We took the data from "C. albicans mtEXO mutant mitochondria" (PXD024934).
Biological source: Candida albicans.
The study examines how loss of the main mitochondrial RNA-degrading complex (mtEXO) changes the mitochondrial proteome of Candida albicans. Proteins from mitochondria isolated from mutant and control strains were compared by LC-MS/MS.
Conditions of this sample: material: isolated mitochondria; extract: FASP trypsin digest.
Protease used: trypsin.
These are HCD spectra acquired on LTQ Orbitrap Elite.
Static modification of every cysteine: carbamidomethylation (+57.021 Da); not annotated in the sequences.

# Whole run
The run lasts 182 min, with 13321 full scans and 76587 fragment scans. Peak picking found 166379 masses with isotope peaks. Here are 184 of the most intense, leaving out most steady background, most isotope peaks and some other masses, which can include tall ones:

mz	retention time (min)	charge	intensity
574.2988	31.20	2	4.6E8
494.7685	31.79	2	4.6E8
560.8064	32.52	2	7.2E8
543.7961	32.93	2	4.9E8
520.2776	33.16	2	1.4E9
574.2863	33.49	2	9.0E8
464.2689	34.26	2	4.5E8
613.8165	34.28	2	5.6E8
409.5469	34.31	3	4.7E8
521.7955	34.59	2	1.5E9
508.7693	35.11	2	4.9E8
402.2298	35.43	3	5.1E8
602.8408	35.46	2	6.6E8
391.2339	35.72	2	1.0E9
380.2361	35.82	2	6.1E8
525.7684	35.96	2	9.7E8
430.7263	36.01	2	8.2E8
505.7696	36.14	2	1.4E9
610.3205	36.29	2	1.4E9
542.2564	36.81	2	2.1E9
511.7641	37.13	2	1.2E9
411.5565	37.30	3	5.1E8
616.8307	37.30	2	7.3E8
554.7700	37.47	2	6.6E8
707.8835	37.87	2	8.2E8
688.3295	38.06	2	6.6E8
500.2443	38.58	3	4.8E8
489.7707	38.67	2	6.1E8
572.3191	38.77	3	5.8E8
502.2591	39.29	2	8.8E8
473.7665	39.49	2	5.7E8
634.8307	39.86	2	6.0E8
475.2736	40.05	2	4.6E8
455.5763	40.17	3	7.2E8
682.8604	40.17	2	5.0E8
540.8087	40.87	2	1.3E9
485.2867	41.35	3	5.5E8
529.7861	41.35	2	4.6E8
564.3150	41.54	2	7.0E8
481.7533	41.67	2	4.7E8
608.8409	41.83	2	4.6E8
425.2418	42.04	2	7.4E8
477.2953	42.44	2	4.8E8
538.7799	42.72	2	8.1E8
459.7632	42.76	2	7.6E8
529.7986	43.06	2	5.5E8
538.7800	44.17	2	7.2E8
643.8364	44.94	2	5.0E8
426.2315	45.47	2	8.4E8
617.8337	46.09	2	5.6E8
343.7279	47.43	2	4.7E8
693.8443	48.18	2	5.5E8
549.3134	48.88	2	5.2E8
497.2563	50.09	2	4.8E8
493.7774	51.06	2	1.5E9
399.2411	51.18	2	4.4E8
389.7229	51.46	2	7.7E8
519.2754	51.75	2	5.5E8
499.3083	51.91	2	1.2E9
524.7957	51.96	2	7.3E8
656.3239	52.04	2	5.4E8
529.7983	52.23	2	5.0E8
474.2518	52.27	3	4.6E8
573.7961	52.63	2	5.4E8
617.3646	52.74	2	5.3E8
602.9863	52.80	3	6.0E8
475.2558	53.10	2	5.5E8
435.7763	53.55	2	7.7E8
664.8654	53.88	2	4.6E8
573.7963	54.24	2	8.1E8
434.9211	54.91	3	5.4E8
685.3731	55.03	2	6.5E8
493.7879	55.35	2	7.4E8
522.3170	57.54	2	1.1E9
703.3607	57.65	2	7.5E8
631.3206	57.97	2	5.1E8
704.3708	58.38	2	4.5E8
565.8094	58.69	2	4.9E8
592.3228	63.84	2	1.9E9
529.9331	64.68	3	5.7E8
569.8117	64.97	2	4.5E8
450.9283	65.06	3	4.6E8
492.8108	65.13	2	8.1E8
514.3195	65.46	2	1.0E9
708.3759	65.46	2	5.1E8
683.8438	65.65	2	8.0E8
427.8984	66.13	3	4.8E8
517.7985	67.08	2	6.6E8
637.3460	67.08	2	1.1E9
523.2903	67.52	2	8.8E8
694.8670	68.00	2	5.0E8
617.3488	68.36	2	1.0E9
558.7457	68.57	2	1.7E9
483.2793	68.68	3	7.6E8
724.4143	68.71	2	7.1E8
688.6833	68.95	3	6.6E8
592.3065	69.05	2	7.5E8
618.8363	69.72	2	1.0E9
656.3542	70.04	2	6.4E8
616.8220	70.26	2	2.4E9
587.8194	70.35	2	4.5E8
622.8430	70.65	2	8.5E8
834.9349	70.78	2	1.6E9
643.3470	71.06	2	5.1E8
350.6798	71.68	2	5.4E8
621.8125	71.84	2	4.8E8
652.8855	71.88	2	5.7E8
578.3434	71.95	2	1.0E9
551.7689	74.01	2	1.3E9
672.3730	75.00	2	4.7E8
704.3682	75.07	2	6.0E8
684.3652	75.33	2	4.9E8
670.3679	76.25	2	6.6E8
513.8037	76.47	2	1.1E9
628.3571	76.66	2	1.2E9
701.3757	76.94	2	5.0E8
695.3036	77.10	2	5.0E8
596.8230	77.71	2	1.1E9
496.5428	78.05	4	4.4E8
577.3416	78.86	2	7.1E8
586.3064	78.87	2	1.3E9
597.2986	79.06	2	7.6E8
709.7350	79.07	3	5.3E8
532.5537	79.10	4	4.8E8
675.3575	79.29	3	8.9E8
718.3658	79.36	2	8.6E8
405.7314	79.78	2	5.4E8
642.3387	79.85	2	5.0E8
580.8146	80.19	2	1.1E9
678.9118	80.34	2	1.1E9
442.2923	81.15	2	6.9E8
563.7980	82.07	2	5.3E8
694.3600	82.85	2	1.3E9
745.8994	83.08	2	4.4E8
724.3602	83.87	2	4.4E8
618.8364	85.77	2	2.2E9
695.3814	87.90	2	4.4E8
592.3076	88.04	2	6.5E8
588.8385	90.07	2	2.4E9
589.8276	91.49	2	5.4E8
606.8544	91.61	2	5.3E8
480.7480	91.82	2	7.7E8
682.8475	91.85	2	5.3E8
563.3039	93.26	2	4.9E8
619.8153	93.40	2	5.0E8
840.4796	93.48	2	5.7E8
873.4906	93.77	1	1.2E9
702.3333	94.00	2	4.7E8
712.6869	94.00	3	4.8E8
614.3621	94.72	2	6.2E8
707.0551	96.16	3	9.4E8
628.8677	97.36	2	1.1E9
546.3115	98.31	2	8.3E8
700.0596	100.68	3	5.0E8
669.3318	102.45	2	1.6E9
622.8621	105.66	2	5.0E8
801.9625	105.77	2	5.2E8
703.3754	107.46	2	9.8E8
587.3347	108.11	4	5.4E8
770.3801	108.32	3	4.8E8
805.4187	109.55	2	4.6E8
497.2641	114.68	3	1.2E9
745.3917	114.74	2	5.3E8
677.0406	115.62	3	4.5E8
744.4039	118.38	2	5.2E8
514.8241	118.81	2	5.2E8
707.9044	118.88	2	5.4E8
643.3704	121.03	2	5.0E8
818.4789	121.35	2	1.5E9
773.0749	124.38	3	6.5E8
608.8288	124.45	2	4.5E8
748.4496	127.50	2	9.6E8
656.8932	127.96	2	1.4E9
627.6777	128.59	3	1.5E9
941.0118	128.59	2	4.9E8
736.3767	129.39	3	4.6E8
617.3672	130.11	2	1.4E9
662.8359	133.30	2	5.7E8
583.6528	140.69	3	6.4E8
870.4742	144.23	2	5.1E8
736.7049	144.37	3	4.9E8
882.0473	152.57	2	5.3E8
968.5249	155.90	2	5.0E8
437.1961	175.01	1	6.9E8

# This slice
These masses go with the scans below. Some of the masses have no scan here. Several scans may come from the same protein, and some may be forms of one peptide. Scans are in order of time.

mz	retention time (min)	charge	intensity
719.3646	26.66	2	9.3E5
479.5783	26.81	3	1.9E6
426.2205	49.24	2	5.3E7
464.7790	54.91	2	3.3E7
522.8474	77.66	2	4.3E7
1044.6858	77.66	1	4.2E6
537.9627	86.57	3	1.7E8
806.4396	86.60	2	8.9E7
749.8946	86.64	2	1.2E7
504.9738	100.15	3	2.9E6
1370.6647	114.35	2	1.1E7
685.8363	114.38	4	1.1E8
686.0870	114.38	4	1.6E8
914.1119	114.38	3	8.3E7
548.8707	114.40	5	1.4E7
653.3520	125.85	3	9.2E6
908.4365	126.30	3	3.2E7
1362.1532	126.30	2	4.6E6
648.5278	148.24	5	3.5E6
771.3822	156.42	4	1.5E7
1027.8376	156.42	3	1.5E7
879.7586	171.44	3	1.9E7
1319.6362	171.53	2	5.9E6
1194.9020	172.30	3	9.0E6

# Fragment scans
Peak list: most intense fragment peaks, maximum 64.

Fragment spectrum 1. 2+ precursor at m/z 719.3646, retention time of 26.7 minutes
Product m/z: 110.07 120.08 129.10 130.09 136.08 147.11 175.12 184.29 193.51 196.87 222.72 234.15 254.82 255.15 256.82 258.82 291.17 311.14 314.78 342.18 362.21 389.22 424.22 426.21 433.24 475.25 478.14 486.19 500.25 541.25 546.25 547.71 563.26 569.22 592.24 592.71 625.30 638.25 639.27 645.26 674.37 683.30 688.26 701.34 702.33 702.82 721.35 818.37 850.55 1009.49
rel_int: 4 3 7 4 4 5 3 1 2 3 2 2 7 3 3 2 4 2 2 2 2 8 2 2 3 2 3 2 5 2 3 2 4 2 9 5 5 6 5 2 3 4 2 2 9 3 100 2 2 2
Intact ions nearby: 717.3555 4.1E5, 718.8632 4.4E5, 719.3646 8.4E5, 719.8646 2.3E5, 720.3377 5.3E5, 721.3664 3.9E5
Sequence: YAGRDPSASVAAGSK isolated at M+1 0.90
Protein: 2-oxoglutarate dehydrogenase, mitochondrial (KGD1, A0A1D8PJ26)
Peak identities: 147.11 = y1; 234.15 = y2; 291.17 = y3; 362.21 = y4; 433.24 = y5; 563.26 = b5; 129.10 = y1-H2O; 130.09 = y1-NH3; 136.08 = imm Y

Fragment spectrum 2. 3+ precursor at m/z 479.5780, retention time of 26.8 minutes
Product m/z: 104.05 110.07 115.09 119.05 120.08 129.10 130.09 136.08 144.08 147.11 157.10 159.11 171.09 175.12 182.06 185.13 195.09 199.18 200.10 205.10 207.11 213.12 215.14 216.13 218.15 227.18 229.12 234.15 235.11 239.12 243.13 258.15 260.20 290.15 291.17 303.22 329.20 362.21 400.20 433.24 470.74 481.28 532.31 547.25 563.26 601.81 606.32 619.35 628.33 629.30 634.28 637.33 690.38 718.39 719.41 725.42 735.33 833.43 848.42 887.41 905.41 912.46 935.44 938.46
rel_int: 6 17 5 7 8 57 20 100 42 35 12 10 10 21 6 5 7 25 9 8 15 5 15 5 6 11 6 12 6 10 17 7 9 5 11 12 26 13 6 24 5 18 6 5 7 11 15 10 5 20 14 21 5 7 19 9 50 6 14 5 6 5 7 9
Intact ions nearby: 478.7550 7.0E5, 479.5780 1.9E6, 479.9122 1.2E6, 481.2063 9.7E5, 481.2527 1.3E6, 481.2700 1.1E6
Sequence: YAGRDPSASVAAGSK 0.99
Protein: 2-oxoglutarate dehydrogenase, mitochondrial (KGD1, A0A1D8PJ26)
Peak identities: 147.11 = y1; 234.15 = y2; 291.17 = y3; 362.21 = y4; 433.24 = y5; 532.31 = y6; 619.35 = y7; 690.38 = y8; 601.81 = y13++; 637.33 = y14++; 235.11 = b2; 563.26 = b5; 905.41 = b9; 129.10 = y1-H2O; 130.09 = y1-NH3; 216.13 = y2-H2O; 258.15 = y6-NH3++; 628.33 = y14-H2O++; 887.41 = b9-H2O; 207.11 = a2; 200.10 = int(AAG); 400.20 = int(AGRD); 136.08 = imm Y

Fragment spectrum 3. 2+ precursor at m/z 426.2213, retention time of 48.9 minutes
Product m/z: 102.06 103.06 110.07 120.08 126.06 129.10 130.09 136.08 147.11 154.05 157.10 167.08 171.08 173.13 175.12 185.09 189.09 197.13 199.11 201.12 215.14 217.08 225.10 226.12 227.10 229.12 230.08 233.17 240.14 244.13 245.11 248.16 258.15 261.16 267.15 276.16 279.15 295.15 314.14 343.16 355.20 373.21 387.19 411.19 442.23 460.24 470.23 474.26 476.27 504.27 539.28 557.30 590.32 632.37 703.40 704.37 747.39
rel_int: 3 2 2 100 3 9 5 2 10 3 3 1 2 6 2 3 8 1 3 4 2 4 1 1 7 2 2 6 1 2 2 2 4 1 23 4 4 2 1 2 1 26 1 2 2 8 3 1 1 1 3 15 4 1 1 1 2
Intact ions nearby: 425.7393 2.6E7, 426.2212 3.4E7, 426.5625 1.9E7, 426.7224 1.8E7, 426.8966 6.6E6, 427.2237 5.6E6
Sequence: FFPSPEK 0.99
Protein: 2-oxoglutarate dehydrogenase, mitochondrial (KGD1, A0A1D8PJ26)
Peak identities: 147.11 = y1; 276.16 = y2; 373.21 = y3; 460.24 = y4; 557.30 = y5; 279.15 = y5++; 704.37 = y6; 295.15 = b2; 129.10 = y1-H2O; 130.09 = y1-NH3; 258.15 = y2-H2O; 355.20 = y3-H2O; 442.23 = y4-H2O; 539.28 = y5-H2O; 267.15 = a2; 157.10 = int(PS-CO); 167.08 = int(PS-H2O); 185.09 = int(PS); 199.11 = int(PE-CO); 227.10 = int(PE); 314.14 = int(SPE); 411.19 = int(PSPE); 102.06 = imm E; 120.08 = imm F

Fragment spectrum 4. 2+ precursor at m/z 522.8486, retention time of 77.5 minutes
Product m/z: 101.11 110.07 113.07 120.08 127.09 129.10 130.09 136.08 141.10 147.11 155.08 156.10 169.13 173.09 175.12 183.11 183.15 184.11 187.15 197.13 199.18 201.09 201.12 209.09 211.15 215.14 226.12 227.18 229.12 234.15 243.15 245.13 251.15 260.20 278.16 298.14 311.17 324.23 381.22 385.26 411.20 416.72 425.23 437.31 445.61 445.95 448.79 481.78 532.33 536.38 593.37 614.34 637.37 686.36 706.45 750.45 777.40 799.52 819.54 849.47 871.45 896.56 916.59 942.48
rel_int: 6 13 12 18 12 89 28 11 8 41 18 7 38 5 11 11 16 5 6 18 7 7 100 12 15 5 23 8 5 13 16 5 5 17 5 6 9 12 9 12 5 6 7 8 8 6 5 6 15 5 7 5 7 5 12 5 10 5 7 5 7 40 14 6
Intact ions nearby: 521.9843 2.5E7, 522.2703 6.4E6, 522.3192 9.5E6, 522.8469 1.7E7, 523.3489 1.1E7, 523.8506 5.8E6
Sequence: KPLILVFSK 0.99
Protein: 2-oxoglutarate dehydrogenase, mitochondrial (KGD1, A0A1D8PJ26)
Peak identities: 147.11 = y1; 234.15 = y2; 381.22 = y3; 593.37 = y5; 706.45 = y6; 819.54 = y7; 916.59 = y8; 129.10 = y1-H2O; 130.09 = y1-NH3; 324.23 = b6-NH3++; 101.11 = a1; 120.08 = imm F

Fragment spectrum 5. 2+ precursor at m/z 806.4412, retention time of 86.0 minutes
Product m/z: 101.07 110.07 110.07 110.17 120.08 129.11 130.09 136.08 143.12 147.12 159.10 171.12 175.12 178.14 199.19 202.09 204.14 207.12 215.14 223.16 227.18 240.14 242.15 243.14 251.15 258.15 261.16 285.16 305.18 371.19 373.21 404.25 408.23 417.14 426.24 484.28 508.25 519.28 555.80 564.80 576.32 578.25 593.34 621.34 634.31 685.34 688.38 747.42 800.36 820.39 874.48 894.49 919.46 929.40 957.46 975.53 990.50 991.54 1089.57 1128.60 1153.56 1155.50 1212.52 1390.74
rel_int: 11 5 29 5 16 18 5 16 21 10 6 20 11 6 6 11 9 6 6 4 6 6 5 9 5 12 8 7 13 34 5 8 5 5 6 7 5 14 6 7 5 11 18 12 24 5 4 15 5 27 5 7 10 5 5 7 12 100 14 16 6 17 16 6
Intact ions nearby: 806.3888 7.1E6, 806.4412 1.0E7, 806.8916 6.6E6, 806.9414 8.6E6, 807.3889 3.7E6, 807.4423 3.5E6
Sequence: IEQLHPFPYAQLR 0.90
Protein: 2-oxoglutarate dehydrogenase, mitochondrial (KGD1, A0A1D8PJ26)
Peak identities: 747.42 = y6; 894.49 = y7; 991.54 = y8; 1128.60 = y9; 564.80 = y9++; 371.19 = b3; 484.28 = b4; 621.34 = b5; 593.34 = a5; 508.25 = int(EQLH)

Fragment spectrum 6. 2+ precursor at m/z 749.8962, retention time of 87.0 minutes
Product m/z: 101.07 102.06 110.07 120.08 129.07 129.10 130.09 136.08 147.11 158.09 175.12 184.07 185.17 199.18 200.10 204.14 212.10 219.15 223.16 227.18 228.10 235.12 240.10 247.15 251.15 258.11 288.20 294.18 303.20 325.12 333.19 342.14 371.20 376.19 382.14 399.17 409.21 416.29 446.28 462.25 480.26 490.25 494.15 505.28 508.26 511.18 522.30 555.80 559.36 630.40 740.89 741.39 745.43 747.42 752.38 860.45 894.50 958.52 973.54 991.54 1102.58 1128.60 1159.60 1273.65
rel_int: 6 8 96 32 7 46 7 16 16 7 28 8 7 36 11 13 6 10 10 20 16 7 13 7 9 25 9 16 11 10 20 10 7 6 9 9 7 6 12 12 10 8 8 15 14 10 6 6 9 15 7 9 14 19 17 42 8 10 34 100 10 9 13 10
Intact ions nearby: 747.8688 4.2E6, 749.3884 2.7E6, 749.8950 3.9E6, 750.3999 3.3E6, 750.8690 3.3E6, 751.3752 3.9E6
Against scan 5, the neutral mass is about 113.09 Da lighter. The two peak together, so the shorter may have broken off the longer in the ion source. Recurring here: scan 5's y6, y7, y8 and y9. Moved by the same mass: scan 5's b3 to 258.11 (b2 here), b4 to 371.20 (b3 here), b5 to 508.26 (b4 here).
Sequence: EQLHPFPYAQLR 0.99
Protein: 2-oxoglutarate dehydrogenase, mitochondrial (KGD1, A0A1D8PJ26)
Peak identities: 175.12 = y1; 288.20 = y2; 747.42 = y6; 894.50 = y7; 991.54 = y8; 1128.60 = y9; 258.11 = b2; 371.20 = b3; 508.26 = b4; 752.38 = b6; 158.09 = y1-NH3; 240.10 = b2-H2O; 490.25 = b4-H2O; 102.06 = a1; 480.26 = a4; 740.89 = prec-H2O++; 741.39 = prec-NH3++; 200.10 = int(AQ); 223.16 = int(LH-CO); 235.12 = int(HP); 251.15 = int(LH); 101.07 = imm Q; 110.07 = imm H; 120.08 = imm F; 136.08 = imm Y

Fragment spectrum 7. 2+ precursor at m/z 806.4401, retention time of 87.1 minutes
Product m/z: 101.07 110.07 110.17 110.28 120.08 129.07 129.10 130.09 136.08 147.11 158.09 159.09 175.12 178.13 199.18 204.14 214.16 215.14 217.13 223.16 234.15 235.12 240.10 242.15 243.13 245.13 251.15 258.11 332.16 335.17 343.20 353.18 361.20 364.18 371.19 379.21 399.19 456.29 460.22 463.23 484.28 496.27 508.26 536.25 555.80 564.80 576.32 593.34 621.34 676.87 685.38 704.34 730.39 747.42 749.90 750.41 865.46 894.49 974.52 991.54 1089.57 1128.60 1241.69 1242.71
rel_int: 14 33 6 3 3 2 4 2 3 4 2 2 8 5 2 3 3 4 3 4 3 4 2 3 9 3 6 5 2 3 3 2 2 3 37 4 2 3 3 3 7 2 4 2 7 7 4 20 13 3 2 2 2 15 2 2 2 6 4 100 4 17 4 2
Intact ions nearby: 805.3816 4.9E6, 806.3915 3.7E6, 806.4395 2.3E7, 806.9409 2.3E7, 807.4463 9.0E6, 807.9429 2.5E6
The same precursor as scan 5. Recurring here: scan 5's b3, b4, b5, y6, y7, y8, y9 and y9++.
Sequence: IEQLHPFPYAQLR 0.99
Protein: 2-oxoglutarate dehydrogenase, mitochondrial (KGD1, A0A1D8PJ26)
Peak identities: 175.12 = y1; 747.42 = y6; 894.49 = y7; 991.54 = y8; 496.27 = y8++; 1128.60 = y9; 564.80 = y9++; 1241.69 = y10; 685.38 = y11++; 749.90 = y12++; 243.13 = b2; 371.19 = b3; 484.28 = b4; 621.34 = b5; 865.46 = b7; 158.09 = y1-NH3; 730.39 = y6-NH3; 974.52 = y8-NH3; 676.87 = y11-NH3++; 353.18 = b3-H2O; 215.14 = a2; 343.20 = a3; 456.29 = a4; 593.34 = a5; 214.16 = int(QL-CO); 217.13 = int(PF-CO); 223.16 = int(LH-CO); 235.12 = int(HP); 240.10 = int(EQ-H2O); 242.15 = int(QL); 245.13 = int(PF); 251.15 = int(LH); 258.11 = int(EQ); 332.16 = int(PYA); 379.21 = int(QLH); 460.22 = int(PYAQ); 704.34 = int(PFPYAQ); 101.07 = imm Q; 110.07 = imm H; 120.08 = imm F; 136.08 = imm Y

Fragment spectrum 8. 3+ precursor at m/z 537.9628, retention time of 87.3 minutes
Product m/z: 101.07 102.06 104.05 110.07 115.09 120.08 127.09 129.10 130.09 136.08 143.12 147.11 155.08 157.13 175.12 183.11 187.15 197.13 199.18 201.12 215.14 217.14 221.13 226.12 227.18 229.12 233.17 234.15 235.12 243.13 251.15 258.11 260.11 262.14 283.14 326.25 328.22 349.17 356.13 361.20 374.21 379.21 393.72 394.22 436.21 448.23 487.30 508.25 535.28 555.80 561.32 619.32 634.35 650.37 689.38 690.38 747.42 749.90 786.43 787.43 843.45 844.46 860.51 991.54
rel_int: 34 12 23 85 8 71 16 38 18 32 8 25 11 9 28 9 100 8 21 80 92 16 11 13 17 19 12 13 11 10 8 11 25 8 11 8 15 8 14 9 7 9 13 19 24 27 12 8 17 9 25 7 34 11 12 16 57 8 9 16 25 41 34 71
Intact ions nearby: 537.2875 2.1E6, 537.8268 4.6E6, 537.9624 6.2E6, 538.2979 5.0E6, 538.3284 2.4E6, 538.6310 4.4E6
The same neutral mass as scan 7, in a different charge state and at about the same time. Shared peaks include that scan's b2, y1, y6, y8 and y12++.
Sequence: IEQLHPFPYAQLR 0.99
Protein: 2-oxoglutarate dehydrogenase, mitochondrial (KGD1, A0A1D8PJ26)
Peak identities: 175.12 = y1; 487.30 = y4; 650.37 = y5; 747.42 = y6; 374.21 = y6++; 991.54 = y8; 749.90 = y12++; 243.13 = b2; 215.14 = a2; 379.21 = int(QLH); 508.25 = int(EQLH); 101.07 = imm Q; 102.06 = imm E; 110.07 = imm H; 120.08 = imm F; 136.08 = imm Y
Probably co-isolated: TLLIVVSSDK (2+, m/z 537.83): 147.11 = y1; 262.14 = y2; 328.22 = b3; 349.17 = y3; 436.21 = y4; 535.28 = y5; 634.35 = y6; 860.51 = y8

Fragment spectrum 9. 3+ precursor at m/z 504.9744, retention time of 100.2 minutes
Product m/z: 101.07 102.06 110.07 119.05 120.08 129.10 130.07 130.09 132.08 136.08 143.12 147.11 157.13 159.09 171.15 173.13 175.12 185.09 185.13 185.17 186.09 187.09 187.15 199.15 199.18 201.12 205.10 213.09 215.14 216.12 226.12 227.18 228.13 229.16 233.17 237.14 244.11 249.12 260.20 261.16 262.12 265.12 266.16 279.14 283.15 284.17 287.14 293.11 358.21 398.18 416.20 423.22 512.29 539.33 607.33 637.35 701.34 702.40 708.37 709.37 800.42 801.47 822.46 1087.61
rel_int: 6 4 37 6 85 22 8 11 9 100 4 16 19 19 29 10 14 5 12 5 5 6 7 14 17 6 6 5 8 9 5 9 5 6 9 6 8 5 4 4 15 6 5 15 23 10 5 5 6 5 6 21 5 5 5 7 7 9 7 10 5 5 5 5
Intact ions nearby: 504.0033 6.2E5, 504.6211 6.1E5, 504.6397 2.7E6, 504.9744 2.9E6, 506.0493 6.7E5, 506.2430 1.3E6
Sequence: VVLLTGQVYAALHK isolated at M+1 0.95
Protein: 2-oxoglutarate dehydrogenase, mitochondrial (KGD1, A0A1D8PJ26)
Peak identities: 147.11 = y1; 284.17 = y2; 539.33 = y5; 702.40 = y6; 801.47 = y7; 199.15 = b2; 129.10 = y1-H2O; 130.09 = y1-NH3; 266.16 = y2-H2O; 171.15 = a2; 287.14 = int(TGQ); 101.07 = imm Q; 110.07 = imm H; 136.08 = imm Y

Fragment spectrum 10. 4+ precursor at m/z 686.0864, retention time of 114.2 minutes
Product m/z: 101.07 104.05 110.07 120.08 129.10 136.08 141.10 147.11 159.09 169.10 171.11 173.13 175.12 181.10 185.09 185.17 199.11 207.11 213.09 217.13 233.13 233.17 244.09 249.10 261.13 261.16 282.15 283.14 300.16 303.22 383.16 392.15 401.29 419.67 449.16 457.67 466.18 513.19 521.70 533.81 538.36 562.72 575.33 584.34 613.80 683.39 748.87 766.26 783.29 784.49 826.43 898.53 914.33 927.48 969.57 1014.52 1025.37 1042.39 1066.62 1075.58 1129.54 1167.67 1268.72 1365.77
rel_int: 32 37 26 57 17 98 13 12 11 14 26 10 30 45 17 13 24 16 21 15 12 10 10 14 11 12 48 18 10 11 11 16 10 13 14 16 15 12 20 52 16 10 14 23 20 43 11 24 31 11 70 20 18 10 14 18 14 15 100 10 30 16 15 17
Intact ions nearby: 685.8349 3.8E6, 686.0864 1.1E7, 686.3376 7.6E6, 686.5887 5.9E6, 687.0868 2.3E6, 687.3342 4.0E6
Sequence: QHQDCNMQVAYPTTPANVFHLLR isolated at M+1 0.99
Protein: 2-oxoglutarate dehydrogenase, mitochondrial (KGD1, A0A1D8PJ26)
Peak identities: 175.12 = y1; 401.29 = y3; 538.36 = y4; 784.49 = y6; 898.53 = y7; 969.57 = y8; 1066.62 = y9; 533.81 = y9++; 1167.67 = y10; 584.34 = y10++; 1268.72 = y11; 1365.77 = y12; 683.39 = y12++; 783.29 = b6; 392.15 = b6++; 914.33 = b7; 457.67 = b7++; 1042.39 = b8; 521.70 = b8++; 261.16 = y4-NH3++; 575.33 = y10-H2O++; 249.10 = b2-NH3; 766.26 = b6-NH3; 449.16 = b7-NH3++; 1025.37 = b8-NH3; 513.19 = b8-NH3++; 562.72 = b9-NH3++; 101.07 = a1; 141.10 = int(PA-CO); 169.10 = int(PA); 171.11 = int(VA); 181.10 = int(PT-H2O); 199.11 = int(PT); 233.13 = int(YP-CO); 244.09 = int(QD); 261.13 = int(YP); 282.15 = int(PTT-H2O); 283.14 = int(PAN); 300.16 = int(PTT); 104.05 = imm M; 110.07 = imm H; 120.08 = imm F; 136.08 = imm Y

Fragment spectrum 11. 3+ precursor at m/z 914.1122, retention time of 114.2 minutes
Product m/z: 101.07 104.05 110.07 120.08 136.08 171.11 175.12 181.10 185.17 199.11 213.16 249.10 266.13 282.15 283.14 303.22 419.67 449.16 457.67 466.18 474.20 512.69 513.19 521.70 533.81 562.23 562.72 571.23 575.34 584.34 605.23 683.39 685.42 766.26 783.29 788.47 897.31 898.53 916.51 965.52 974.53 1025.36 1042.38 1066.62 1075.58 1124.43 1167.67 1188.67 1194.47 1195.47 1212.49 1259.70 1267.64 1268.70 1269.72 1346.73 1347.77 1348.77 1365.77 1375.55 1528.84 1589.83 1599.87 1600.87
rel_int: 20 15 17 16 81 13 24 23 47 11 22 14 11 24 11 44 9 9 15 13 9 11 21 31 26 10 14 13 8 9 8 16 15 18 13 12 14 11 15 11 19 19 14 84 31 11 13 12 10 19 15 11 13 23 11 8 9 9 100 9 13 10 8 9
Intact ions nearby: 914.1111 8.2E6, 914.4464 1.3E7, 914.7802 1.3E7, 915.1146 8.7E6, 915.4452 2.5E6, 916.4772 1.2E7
Sequence: QHQDCNMQVAYPTTPANVFHLLR 0.99
Protein: 2-oxoglutarate dehydrogenase, mitochondrial (KGD1, A0A1D8PJ26)
Peak identities: 175.12 = y1; 685.42 = y5; 898.53 = y7; 1066.62 = y9; 533.81 = y9++; 1167.67 = y10; 584.34 = y10++; 1365.77 = y12; 683.39 = y12++; 1528.84 = y13; 1599.87 = y14; 266.13 = b2; 783.29 = b6; 457.67 = b7++; 1042.38 = b8; 521.70 = b8++; 571.23 = b9++; 1212.49 = b10; 1375.55 = b11; 575.34 = y10-H2O++; 1347.77 = y12-H2O; 249.10 = b2-NH3; 766.26 = b6-NH3; 897.31 = b7-NH3; 449.16 = b7-NH3++; 1025.36 = b8-NH3; 512.69 = b8-H2O++; 513.19 = b8-NH3++; 1124.43 = b9-NH3; 562.23 = b9-H2O++; 562.72 = b9-NH3++; 1194.47 = b10-H2O; 1195.47 = b10-NH3; 101.07 = a1; 171.11 = int(VA); 181.10 = int(PT-H2O); 199.11 = int(PT); 283.14 = int(PAN); 104.05 = imm M; 110.07 = imm H; 120.08 = imm F; 136.08 = imm Y; 1348.77 = y12-H2O isotope; 1600.87 = y14 isotope

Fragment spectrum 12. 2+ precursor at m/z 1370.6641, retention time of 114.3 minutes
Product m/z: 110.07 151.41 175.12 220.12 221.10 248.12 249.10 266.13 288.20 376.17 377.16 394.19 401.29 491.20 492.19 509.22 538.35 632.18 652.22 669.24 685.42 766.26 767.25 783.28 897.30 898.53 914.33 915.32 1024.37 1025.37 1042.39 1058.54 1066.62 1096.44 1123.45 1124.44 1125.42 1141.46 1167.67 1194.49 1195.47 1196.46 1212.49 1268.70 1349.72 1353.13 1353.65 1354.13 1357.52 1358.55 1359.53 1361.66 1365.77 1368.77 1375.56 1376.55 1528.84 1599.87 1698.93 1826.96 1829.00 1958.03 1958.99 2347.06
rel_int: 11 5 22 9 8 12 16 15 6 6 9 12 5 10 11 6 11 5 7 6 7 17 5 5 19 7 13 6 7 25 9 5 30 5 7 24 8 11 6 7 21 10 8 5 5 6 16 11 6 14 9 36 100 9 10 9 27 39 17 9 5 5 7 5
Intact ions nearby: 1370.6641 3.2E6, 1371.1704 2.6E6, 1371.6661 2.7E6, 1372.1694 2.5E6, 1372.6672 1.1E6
The same neutral mass as scan 11, in a different charge state and at about the same time. The peaks in common include that scan's y1, y5, y7, y9, y10, y12, y13 and y14.
Sequence: QHQDCNMQVAYPTTPANVFHLLR 0.99
Protein: 2-oxoglutarate dehydrogenase, mitochondrial (KGD1, A0A1D8PJ26)
Peak identities: 175.12 = y1; 288.20 = y2; 401.29 = y3; 538.35 = y4; 685.42 = y5; 898.53 = y7; 1066.62 = y9; 1167.67 = y10; 1268.70 = y11; 1365.77 = y12; 1528.84 = y13; 1599.87 = y14; 1698.93 = y15; 1826.96 = y16; 1958.03 = y17; 266.13 = b2; 394.19 = b3; 509.22 = b4; 669.24 = b5; 783.28 = b6; 914.33 = b7; 1042.39 = b8; 1141.46 = b9; 1212.49 = b10; 1375.56 = b11; 248.12 = b2-H2O; 249.10 = b2-NH3; 376.17 = b3-H2O; 377.16 = b3-NH3; 491.20 = b4-H2O; 492.19 = b4-NH3; 652.22 = b5-NH3; 766.26 = b6-NH3; 897.30 = b7-NH3; 1024.37 = b8-H2O; 1025.37 = b8-NH3; 1123.45 = b9-H2O; 1124.44 = b9-NH3; 1194.49 = b10-H2O; 1195.47 = b10-NH3; 1357.52 = b11-H2O; 1358.55 = b11-NH3; 1361.66 = prec-H2O++; 110.07 = imm H

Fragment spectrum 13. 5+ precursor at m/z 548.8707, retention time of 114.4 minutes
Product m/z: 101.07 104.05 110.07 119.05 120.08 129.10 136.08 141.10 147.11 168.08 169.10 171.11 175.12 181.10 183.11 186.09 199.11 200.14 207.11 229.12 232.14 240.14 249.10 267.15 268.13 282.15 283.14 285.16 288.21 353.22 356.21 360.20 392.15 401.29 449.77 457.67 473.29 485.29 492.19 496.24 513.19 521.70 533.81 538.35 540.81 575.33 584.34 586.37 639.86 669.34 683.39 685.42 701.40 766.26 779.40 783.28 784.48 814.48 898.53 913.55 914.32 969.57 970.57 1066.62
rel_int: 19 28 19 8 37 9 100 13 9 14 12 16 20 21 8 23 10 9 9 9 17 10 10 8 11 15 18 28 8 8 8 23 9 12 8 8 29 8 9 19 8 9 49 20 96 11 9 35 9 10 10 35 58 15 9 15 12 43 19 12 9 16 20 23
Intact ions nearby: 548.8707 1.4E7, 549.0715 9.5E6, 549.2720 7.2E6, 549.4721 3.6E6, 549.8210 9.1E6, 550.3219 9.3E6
The same neutral mass as scan 11, in a different charge state and at about the same time. The peaks in common include scan 11's b8++, y1, y5, y7, y9, y9++, y10++ and y12++.
Sequence: QHQDCNMQVAYPTTPANVFHLLR 0.99
Protein: 2-oxoglutarate dehydrogenase, mitochondrial (KGD1, A0A1D8PJ26)
Peak identities: 175.12 = y1; 288.21 = y2; 401.29 = y3; 538.35 = y4; 685.42 = y5; 784.48 = y6; 898.53 = y7; 449.77 = y7++; 969.57 = y8; 485.29 = y8++; 1066.62 = y9; 533.81 = y9++; 356.21 = y9+++; 584.34 = y10++; 683.39 = y12++; 783.28 = b6; 392.15 = b6++; 914.32 = b7; 457.67 = b7++; 521.70 = b8++; 575.33 = y10-H2O++; 249.10 = b2-NH3; 492.19 = b4-NH3; 766.26 = b6-NH3; 513.19 = b8-NH3++; 101.07 = a1; 141.10 = int(PA-CO); 169.10 = int(PA); 171.11 = int(VA); 181.10 = int(PT-H2O); 199.11 = int(PT); 283.14 = int(PAN); 104.05 = imm M; 110.07 = imm H; 120.08 = imm F; 136.08 = imm Y
Probably co-isolated: QGVLDLLQGR (2+, m/z 549.82): 186.09 = b2; 232.14 = y2; 285.16 = b3; 360.20 = y3; 473.29 = y4; 586.37 = y5; 701.40 = y6; 814.48 = y7; 913.55 = y8; 970.57 = y9

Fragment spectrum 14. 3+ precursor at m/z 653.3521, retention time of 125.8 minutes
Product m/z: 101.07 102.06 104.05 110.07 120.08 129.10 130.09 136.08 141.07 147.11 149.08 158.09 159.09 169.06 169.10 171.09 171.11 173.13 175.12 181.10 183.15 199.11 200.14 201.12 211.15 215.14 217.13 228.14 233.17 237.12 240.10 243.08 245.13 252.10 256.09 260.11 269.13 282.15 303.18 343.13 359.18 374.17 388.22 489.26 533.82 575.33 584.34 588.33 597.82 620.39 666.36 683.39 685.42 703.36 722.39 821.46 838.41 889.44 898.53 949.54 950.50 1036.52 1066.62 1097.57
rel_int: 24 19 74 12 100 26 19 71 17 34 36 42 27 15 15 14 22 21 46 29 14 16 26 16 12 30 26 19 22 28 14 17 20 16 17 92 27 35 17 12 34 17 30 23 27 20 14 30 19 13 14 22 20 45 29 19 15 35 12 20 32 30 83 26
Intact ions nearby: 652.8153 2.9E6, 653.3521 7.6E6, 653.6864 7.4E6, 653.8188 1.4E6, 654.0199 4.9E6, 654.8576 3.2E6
Relative to scan 12, this peptide measures about 782.28 Da lighter. The peaks in common include that scan's y1, y5, y7 and y9. Shifted by that mass: that scan's b8 to 260.11 (b2 here), b9 to 359.18 (b3 here).
Sequence: MQVAYPTTPANVFHLLR 0.99
Protein: 2-oxoglutarate dehydrogenase, mitochondrial (KGD1, A0A1D8PJ26)
Peak identities: 175.12 = y1; 685.42 = y5; 898.53 = y7; 1066.62 = y9; 533.82 = y9++; 584.34 = y10++; 683.39 = y12++; 260.11 = b2; 359.18 = b3; 158.09 = y1-NH3; 243.08 = b2-NH3; 101.07 = imm Q; 104.05 = imm M; 110.07 = imm H; 120.08 = imm F; 136.08 = imm Y

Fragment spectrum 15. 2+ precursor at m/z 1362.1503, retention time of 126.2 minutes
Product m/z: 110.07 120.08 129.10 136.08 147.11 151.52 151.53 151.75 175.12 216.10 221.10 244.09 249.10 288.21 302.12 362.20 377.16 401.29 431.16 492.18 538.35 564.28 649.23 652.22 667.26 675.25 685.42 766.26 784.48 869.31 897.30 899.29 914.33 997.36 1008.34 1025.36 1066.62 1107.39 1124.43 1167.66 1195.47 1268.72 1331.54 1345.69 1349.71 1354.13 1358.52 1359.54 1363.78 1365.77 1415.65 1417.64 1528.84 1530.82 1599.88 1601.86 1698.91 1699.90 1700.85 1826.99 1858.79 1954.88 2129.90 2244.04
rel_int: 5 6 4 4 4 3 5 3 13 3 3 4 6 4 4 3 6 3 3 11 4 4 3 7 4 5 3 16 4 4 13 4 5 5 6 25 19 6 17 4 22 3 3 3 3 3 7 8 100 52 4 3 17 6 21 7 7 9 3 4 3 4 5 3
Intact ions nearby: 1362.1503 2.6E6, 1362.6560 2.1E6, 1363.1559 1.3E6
Relative to scan 12, this peptide measures about 17.03 Da lighter. The peaks in common include that scan's y5, y9, y10, y11, y12, y13, y14 and y16. Shifted by that mass: that scan's b2 to 249.10, b3 to 377.16, b4 to 492.18, b5 to 652.22, b6 to 766.26.
Sequence: (pyro)-QHQDCNMQVAYPTTPANVFHLLR 0.99
Protein: 2-oxoglutarate dehydrogenase, mitochondrial (KGD1, A0A1D8PJ26)
Peak identities: 175.12 = y1; 288.21 = y2; 401.29 = y3; 538.35 = y4; 685.42 = y5; 784.48 = y6; 1066.62 = y9; 1167.66 = y10; 1268.72 = y11; 1365.77 = y12; 1528.84 = y13; 1599.88 = y14; 1826.99 = y16; 249.10 = b2; 377.16 = b3; 492.18 = b4; 652.22 = b5; 766.26 = b6; 897.30 = b7; 1025.36 = b8; 1124.43 = b9; 1195.47 = b10; 1358.52 = b11; 1008.34 = b8-NH3; 1107.39 = b9-NH3; 221.10 = a2; 869.31 = a7; 216.10 = int(QD-CO); 244.09 = int(QD); 110.07 = imm H; 120.08 = imm F; 136.08 = imm Y

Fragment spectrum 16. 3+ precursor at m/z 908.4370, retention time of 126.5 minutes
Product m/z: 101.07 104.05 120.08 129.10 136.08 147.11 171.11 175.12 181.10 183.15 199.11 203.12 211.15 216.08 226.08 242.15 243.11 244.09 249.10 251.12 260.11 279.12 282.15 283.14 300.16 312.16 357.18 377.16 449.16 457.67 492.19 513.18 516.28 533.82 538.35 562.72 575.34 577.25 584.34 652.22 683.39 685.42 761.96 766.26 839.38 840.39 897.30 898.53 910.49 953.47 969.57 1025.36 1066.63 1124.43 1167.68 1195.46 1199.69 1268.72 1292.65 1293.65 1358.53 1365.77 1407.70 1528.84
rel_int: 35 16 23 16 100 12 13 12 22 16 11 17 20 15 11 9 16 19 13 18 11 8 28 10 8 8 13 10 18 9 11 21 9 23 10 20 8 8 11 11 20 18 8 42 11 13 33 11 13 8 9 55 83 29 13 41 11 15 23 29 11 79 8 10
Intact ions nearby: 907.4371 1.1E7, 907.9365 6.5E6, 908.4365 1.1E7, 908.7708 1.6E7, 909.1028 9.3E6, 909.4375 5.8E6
Same neutral mass as scan 15, in a different charge state and at about the same time. Recurring here: scan 15's y1, y4, y5, y9, y10, y11, y12 and y13.
Sequence: (pyro)-QHQDCNMQVAYPTTPANVFHLLR 0.99
Protein: 2-oxoglutarate dehydrogenase, mitochondrial (KGD1, A0A1D8PJ26)
Peak identities: 175.12 = y1; 538.35 = y4; 685.42 = y5; 898.53 = y7; 969.57 = y8; 1066.63 = y9; 533.82 = y9++; 1167.68 = y10; 584.34 = y10++; 1268.72 = y11; 1365.77 = y12; 683.39 = y12++; 1528.84 = y13; 249.10 = b2; 377.16 = b3; 492.19 = b4; 652.22 = b5; 766.26 = b6; 897.30 = b7; 449.16 = b7++; 1025.36 = b8; 513.18 = b8++; 1124.43 = b9; 562.72 = b9++; 1195.46 = b10; 1358.53 = b11; 575.34 = y10-H2O++; 171.11 = int(VA); 181.10 = int(PT-H2O); 199.11 = int(PT); 244.09 = int(QD); 260.11 = int(MQ); 282.15 = int(PTT-H2O); 283.14 = int(PAN); 300.16 = int(PTT); 101.07 = imm Q; 104.05 = imm M; 120.08 = imm F; 136.08 = imm Y

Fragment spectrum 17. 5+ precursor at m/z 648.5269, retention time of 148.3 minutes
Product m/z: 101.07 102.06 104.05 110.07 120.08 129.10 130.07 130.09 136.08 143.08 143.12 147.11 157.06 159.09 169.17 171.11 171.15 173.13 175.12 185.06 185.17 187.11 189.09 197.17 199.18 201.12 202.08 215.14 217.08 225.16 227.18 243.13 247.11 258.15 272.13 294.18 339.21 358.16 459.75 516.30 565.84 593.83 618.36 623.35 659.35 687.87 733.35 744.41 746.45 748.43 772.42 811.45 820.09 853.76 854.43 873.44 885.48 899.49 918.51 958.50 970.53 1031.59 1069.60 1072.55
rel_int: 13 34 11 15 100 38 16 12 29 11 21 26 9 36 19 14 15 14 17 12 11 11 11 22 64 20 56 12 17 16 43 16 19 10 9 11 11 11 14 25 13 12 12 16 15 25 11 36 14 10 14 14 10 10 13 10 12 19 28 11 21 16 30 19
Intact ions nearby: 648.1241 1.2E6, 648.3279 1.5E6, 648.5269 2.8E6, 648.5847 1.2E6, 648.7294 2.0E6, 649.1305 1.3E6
Sequence: SNLSEFTGDSHFQWIIEDVLGDKSEVKR isolated at M+2 0.85
Protein: 2-oxoglutarate dehydrogenase, mitochondrial (KGD1, A0A1D8PJ26)
Peak identities: 175.12 = y1; 618.36 = y5; 746.45 = y6; 918.51 = y8; 459.75 = y8++; 1031.59 = y9; 516.30 = y9++; 565.84 = y10++; 623.35 = y11++; 687.87 = y12++; 744.41 = y13++; 820.09 = y21+++; 853.76 = y22+++; 202.08 = b2; 885.48 = y15-NH3++; 185.06 = b2-NH3; 358.16 = int(IED); 101.07 = imm Q; 102.06 = imm E; 110.07 = imm H; 120.08 = imm F; 159.09 = imm W

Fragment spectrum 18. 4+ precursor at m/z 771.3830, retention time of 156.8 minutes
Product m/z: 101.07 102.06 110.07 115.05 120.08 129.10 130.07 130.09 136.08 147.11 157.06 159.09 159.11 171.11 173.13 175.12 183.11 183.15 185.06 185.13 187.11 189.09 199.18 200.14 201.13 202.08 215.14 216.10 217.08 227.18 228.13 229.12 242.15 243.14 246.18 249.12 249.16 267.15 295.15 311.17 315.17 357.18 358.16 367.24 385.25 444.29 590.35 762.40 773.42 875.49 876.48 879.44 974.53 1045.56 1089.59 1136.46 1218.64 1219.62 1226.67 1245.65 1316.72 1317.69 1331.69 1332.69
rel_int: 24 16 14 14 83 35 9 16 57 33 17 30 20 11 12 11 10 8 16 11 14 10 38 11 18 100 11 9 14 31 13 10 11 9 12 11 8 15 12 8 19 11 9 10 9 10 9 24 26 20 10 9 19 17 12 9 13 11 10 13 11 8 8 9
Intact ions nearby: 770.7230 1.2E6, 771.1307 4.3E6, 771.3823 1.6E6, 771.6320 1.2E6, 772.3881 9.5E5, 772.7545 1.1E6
Sequence: SNLSEFTGDSHFQWIIEDVLGDKSEVK isolated at M+2 0.90
Protein: 2-oxoglutarate dehydrogenase, mitochondrial (KGD1, A0A1D8PJ26)
Peak identities: 147.11 = y1; 246.18 = y2; 590.35 = y5; 762.40 = y7; 875.49 = y8; 1089.59 = y10; 1218.64 = y11; 202.08 = b2; 315.17 = b3; 129.10 = y1-H2O; 130.09 = y1-NH3; 185.06 = b2-NH3; 358.16 = int(IED); 101.07 = imm Q; 102.06 = imm E; 110.07 = imm H; 120.08 = imm F; 159.09 = imm W

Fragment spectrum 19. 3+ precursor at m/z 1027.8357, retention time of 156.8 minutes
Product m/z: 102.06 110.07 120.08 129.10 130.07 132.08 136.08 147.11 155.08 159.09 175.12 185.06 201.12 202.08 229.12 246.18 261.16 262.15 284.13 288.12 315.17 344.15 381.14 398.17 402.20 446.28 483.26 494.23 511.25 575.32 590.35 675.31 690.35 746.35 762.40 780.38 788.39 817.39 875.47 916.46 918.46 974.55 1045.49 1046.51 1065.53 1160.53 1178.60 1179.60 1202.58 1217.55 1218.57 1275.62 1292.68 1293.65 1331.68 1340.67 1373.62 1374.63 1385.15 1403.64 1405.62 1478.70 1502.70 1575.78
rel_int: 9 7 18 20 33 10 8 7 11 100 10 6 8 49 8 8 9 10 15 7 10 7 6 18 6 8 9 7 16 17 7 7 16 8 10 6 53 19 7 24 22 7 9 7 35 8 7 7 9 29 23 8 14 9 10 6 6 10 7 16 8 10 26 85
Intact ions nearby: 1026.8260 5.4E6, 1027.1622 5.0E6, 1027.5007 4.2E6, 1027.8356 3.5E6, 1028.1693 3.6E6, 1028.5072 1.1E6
Sequence: SNLSEFTGDSHFQWIIEDVLGDKSEVK isolated at M+1 0.55; or SNLSEFTGDSHFQ(deam)WIIEDVLGDKSEVK 0.35
A deamidated peptide is hard to tell from a heavier isotope of the unmodified one.
Protein: 2-oxoglutarate dehydrogenase, mitochondrial (KGD1, A0A1D8PJ26)
Peak identities for the first candidate: 147.11 = y1; 246.18 = y2; 590.35 = y5; 762.40 = y7; 875.47 = y8; 974.55 = y9; 1331.68 = y12; 1065.53 = y18++; 1275.62 = y22++; 202.08 = b2; 315.17 = b3; 402.20 = b4; 129.10 = y1-H2O; 185.06 = b2-NH3; 344.15 = int(EDV); 102.06 = imm E; 110.07 = imm H; 120.08 = imm F; 159.09 = imm W

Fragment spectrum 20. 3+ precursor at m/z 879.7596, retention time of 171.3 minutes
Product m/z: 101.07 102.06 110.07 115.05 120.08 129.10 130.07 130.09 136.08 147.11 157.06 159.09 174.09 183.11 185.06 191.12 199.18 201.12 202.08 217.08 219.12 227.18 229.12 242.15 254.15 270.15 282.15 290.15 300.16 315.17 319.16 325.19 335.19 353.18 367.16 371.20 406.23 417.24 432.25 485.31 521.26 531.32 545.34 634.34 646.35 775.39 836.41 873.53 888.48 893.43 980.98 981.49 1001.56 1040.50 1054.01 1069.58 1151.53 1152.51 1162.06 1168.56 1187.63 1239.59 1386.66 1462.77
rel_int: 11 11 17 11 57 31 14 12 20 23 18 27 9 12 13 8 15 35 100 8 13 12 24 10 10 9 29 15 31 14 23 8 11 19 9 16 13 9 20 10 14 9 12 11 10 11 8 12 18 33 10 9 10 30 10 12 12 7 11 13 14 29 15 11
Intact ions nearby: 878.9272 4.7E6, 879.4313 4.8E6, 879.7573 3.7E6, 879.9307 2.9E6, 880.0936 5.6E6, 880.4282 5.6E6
Sequence: SNLSEFTGDSHFQWIIEDVLGDK 0.99
Protein: 2-oxoglutarate dehydrogenase, mitochondrial (KGD1, A0A1D8PJ26)
Peak identities: 147.11 = y1; 319.16 = y3; 432.25 = y4; 531.32 = y5; 646.35 = y6; 775.39 = y7; 888.48 = y8; 1001.56 = y9; 1187.63 = y10; 1462.77 = y12; 1054.01 = y18++; 1162.06 = y20++; 202.08 = b2; 315.17 = b3; 129.10 = y1-H2O; 130.09 = y1-NH3; 185.06 = b2-NH3; 1151.53 = b20-NH3++; 174.09 = a2; 101.07 = imm Q; 102.06 = imm E; 110.07 = imm H; 120.08 = imm F; 159.09 = imm W

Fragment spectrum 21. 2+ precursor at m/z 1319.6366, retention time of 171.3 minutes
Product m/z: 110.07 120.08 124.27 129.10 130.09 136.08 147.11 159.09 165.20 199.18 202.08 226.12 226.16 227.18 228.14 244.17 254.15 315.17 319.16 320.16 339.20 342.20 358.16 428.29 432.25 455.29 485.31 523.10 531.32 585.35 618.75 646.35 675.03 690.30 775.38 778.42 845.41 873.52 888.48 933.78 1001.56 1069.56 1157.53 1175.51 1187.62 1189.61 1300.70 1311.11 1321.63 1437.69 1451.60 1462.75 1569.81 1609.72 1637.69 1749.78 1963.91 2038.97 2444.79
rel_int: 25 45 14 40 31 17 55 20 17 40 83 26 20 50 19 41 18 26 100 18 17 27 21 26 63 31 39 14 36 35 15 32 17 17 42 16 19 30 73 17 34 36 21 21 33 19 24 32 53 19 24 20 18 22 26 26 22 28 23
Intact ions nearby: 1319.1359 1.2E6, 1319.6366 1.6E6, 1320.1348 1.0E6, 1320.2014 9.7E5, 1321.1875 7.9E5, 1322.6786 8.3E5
Sequence: SNLSEFTGDSHFQWIIEDVLGDK isolated at M+1 0.98
Protein: 2-oxoglutarate dehydrogenase, mitochondrial (KGD1, A0A1D8PJ26)
Peak identities: 147.11 = y1; 319.16 = y3; 432.25 = y4; 531.32 = y5; 646.35 = y6; 775.38 = y7; 888.48 = y8; 1001.56 = y9; 202.08 = b2; 315.17 = b3; 1175.51 = b11; 1749.78 = b15; 129.10 = y1-H2O; 130.09 = y1-NH3; 199.18 = int(II-CO); 227.18 = int(II); 228.14 = int(NL); 358.16 = int(IED); 110.07 = imm H; 120.08 = imm F; 159.09 = imm W

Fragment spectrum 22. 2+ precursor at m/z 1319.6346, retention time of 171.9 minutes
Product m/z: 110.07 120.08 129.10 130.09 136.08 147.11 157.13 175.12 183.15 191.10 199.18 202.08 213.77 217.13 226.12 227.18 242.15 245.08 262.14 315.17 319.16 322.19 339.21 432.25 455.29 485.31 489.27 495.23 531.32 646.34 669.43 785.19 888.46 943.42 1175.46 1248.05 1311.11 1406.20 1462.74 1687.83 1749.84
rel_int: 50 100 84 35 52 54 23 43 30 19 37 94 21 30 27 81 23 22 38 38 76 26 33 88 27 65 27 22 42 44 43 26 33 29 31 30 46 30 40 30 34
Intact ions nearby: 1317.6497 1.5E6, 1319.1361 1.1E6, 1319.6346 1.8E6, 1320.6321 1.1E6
Sequence: SNLSEFTGDSHFQWIIEDVLGDK isolated at M+1 0.90
Protein: 2-oxoglutarate dehydrogenase, mitochondrial (KGD1, A0A1D8PJ26)
Peak identities: 147.11 = y1; 262.14 = y2; 319.16 = y3; 432.25 = y4; 531.32 = y5; 646.34 = y6; 888.46 = y8; 1462.74 = y12; 202.08 = b2; 315.17 = b3; 129.10 = y1-H2O; 130.09 = y1-NH3; 199.18 = int(II-CO); 227.18 = int(II); 245.08 = int(ED); 110.07 = imm H; 120.08 = imm F

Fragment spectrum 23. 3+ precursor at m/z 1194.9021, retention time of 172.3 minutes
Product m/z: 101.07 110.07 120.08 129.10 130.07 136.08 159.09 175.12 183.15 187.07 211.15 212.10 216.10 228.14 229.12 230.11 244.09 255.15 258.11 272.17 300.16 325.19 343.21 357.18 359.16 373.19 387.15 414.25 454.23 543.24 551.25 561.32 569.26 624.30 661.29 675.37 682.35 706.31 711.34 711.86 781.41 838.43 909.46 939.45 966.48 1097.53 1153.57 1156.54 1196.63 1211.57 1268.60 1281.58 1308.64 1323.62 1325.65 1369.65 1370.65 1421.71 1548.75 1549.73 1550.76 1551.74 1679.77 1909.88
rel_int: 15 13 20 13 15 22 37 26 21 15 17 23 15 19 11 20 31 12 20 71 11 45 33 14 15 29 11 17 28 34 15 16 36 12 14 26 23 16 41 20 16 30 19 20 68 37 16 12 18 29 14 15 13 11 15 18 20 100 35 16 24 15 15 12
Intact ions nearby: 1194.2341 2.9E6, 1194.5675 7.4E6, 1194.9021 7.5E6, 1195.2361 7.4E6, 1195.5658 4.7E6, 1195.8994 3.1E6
Sequence: DALNEYPNLEDLVWTQEEPLNMGAYNFAAPR isolated at M+2 0.90
Protein: 2-oxoglutarate dehydrogenase, mitochondrial (KGD1, A0A1D8PJ26)
Peak identities: 175.12 = y1; 272.17 = y2; 343.21 = y3; 414.25 = y4; 561.32 = y5; 838.43 = y7; 909.46 = y8; 966.48 = y9; 1097.53 = y10; 1211.57 = y11; 1421.71 = y13; 1550.76 = y14; 187.07 = b2; 300.16 = b3; 543.24 = b5; 706.31 = b6; 255.15 = y2-NH3; 1369.65 = b12-H2O; 183.15 = int(PL-CO); 211.15 = int(PL); 212.10 = int(PN); 216.10 = int(NE-CO); 228.14 = int(LN); 229.12 = int(DL); 230.11 = int(TQ); 244.09 = int(NE); 258.11 = int(QE); 325.19 = int(PNL); 357.18 = int(LNE); 359.16 = int(TQE); 387.15 = int(QEE); 454.23 = int(PNLE); 569.26 = int(PNLED); 682.35 = int(PNLEDL); 101.07 = imm Q; 120.08 = imm F; 136.08 = imm Y; 159.09 = imm W; 1370.65 = b12-H2O isotope

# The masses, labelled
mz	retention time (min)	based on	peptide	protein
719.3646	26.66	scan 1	YAGRDPSASVAAGSK isolated at M+1	KGD1
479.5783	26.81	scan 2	YAGRDPSASVAAGSK	KGD1
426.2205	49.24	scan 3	FFPSPEK	KGD1
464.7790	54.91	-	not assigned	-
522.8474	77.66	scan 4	KPLILVFSK	KGD1
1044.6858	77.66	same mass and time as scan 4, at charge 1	KPLILVFSK	KGD1
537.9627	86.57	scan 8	IEQLHPFPYAQLR	KGD1
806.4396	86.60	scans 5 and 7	IEQLHPFPYAQLR	KGD1
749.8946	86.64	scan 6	EQLHPFPYAQLR	KGD1
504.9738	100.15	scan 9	VVLLTGQVYAALHK isolated at M+1	KGD1
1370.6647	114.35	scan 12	QHQDCNMQVAYPTTPANVFHLLR	KGD1
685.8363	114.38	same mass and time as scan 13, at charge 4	QHQDCNMQVAYPTTPANVFHLLR	KGD1
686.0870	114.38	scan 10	QHQDCNMQVAYPTTPANVFHLLR isolated at M+1	KGD1
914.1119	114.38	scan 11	QHQDCNMQVAYPTTPANVFHLLR	KGD1
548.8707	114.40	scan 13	QHQDCNMQVAYPTTPANVFHLLR	KGD1
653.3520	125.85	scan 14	MQVAYPTTPANVFHLLR	KGD1
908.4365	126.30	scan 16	(pyro)-QHQDCNMQVAYPTTPANVFHLLR	KGD1
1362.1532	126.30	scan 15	(pyro)-QHQDCNMQVAYPTTPANVFHLLR	KGD1
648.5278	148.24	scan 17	SNLSEFTGDSHFQWIIEDVLGDKSEVKR isolated at M+2	KGD1
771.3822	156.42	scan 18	SNLSEFTGDSHFQWIIEDVLGDKSEVK isolated at M+2	KGD1
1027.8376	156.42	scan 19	SNLSEFTGDSHFQWIIEDVLGDKSEVK isolated at M+1 (uncertain)	KGD1
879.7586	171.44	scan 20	SNLSEFTGDSHFQWIIEDVLGDK	KGD1
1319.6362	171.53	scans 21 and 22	SNLSEFTGDSHFQWIIEDVLGDK isolated at M+1	KGD1
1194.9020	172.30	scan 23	DALNEYPNLEDLVWTQEEPLNMGAYNFAAPR isolated at M+2	KGD1

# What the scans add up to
- Scans 1, 2, 3, 4, 5, 6, 7, 8, 9, 10, 11, 12, 13, 14, 15, 16, 17, 18, 19, 20, 21, 22 and 23: 12 peptides of 2-oxoglutarate dehydrogenase, mitochondrial (KGD1, A0A1D8PJ26). These scans cover residues 789-795, 799-821, 830-838, 848-889, 904-947 and 965-979 of its 996 residues.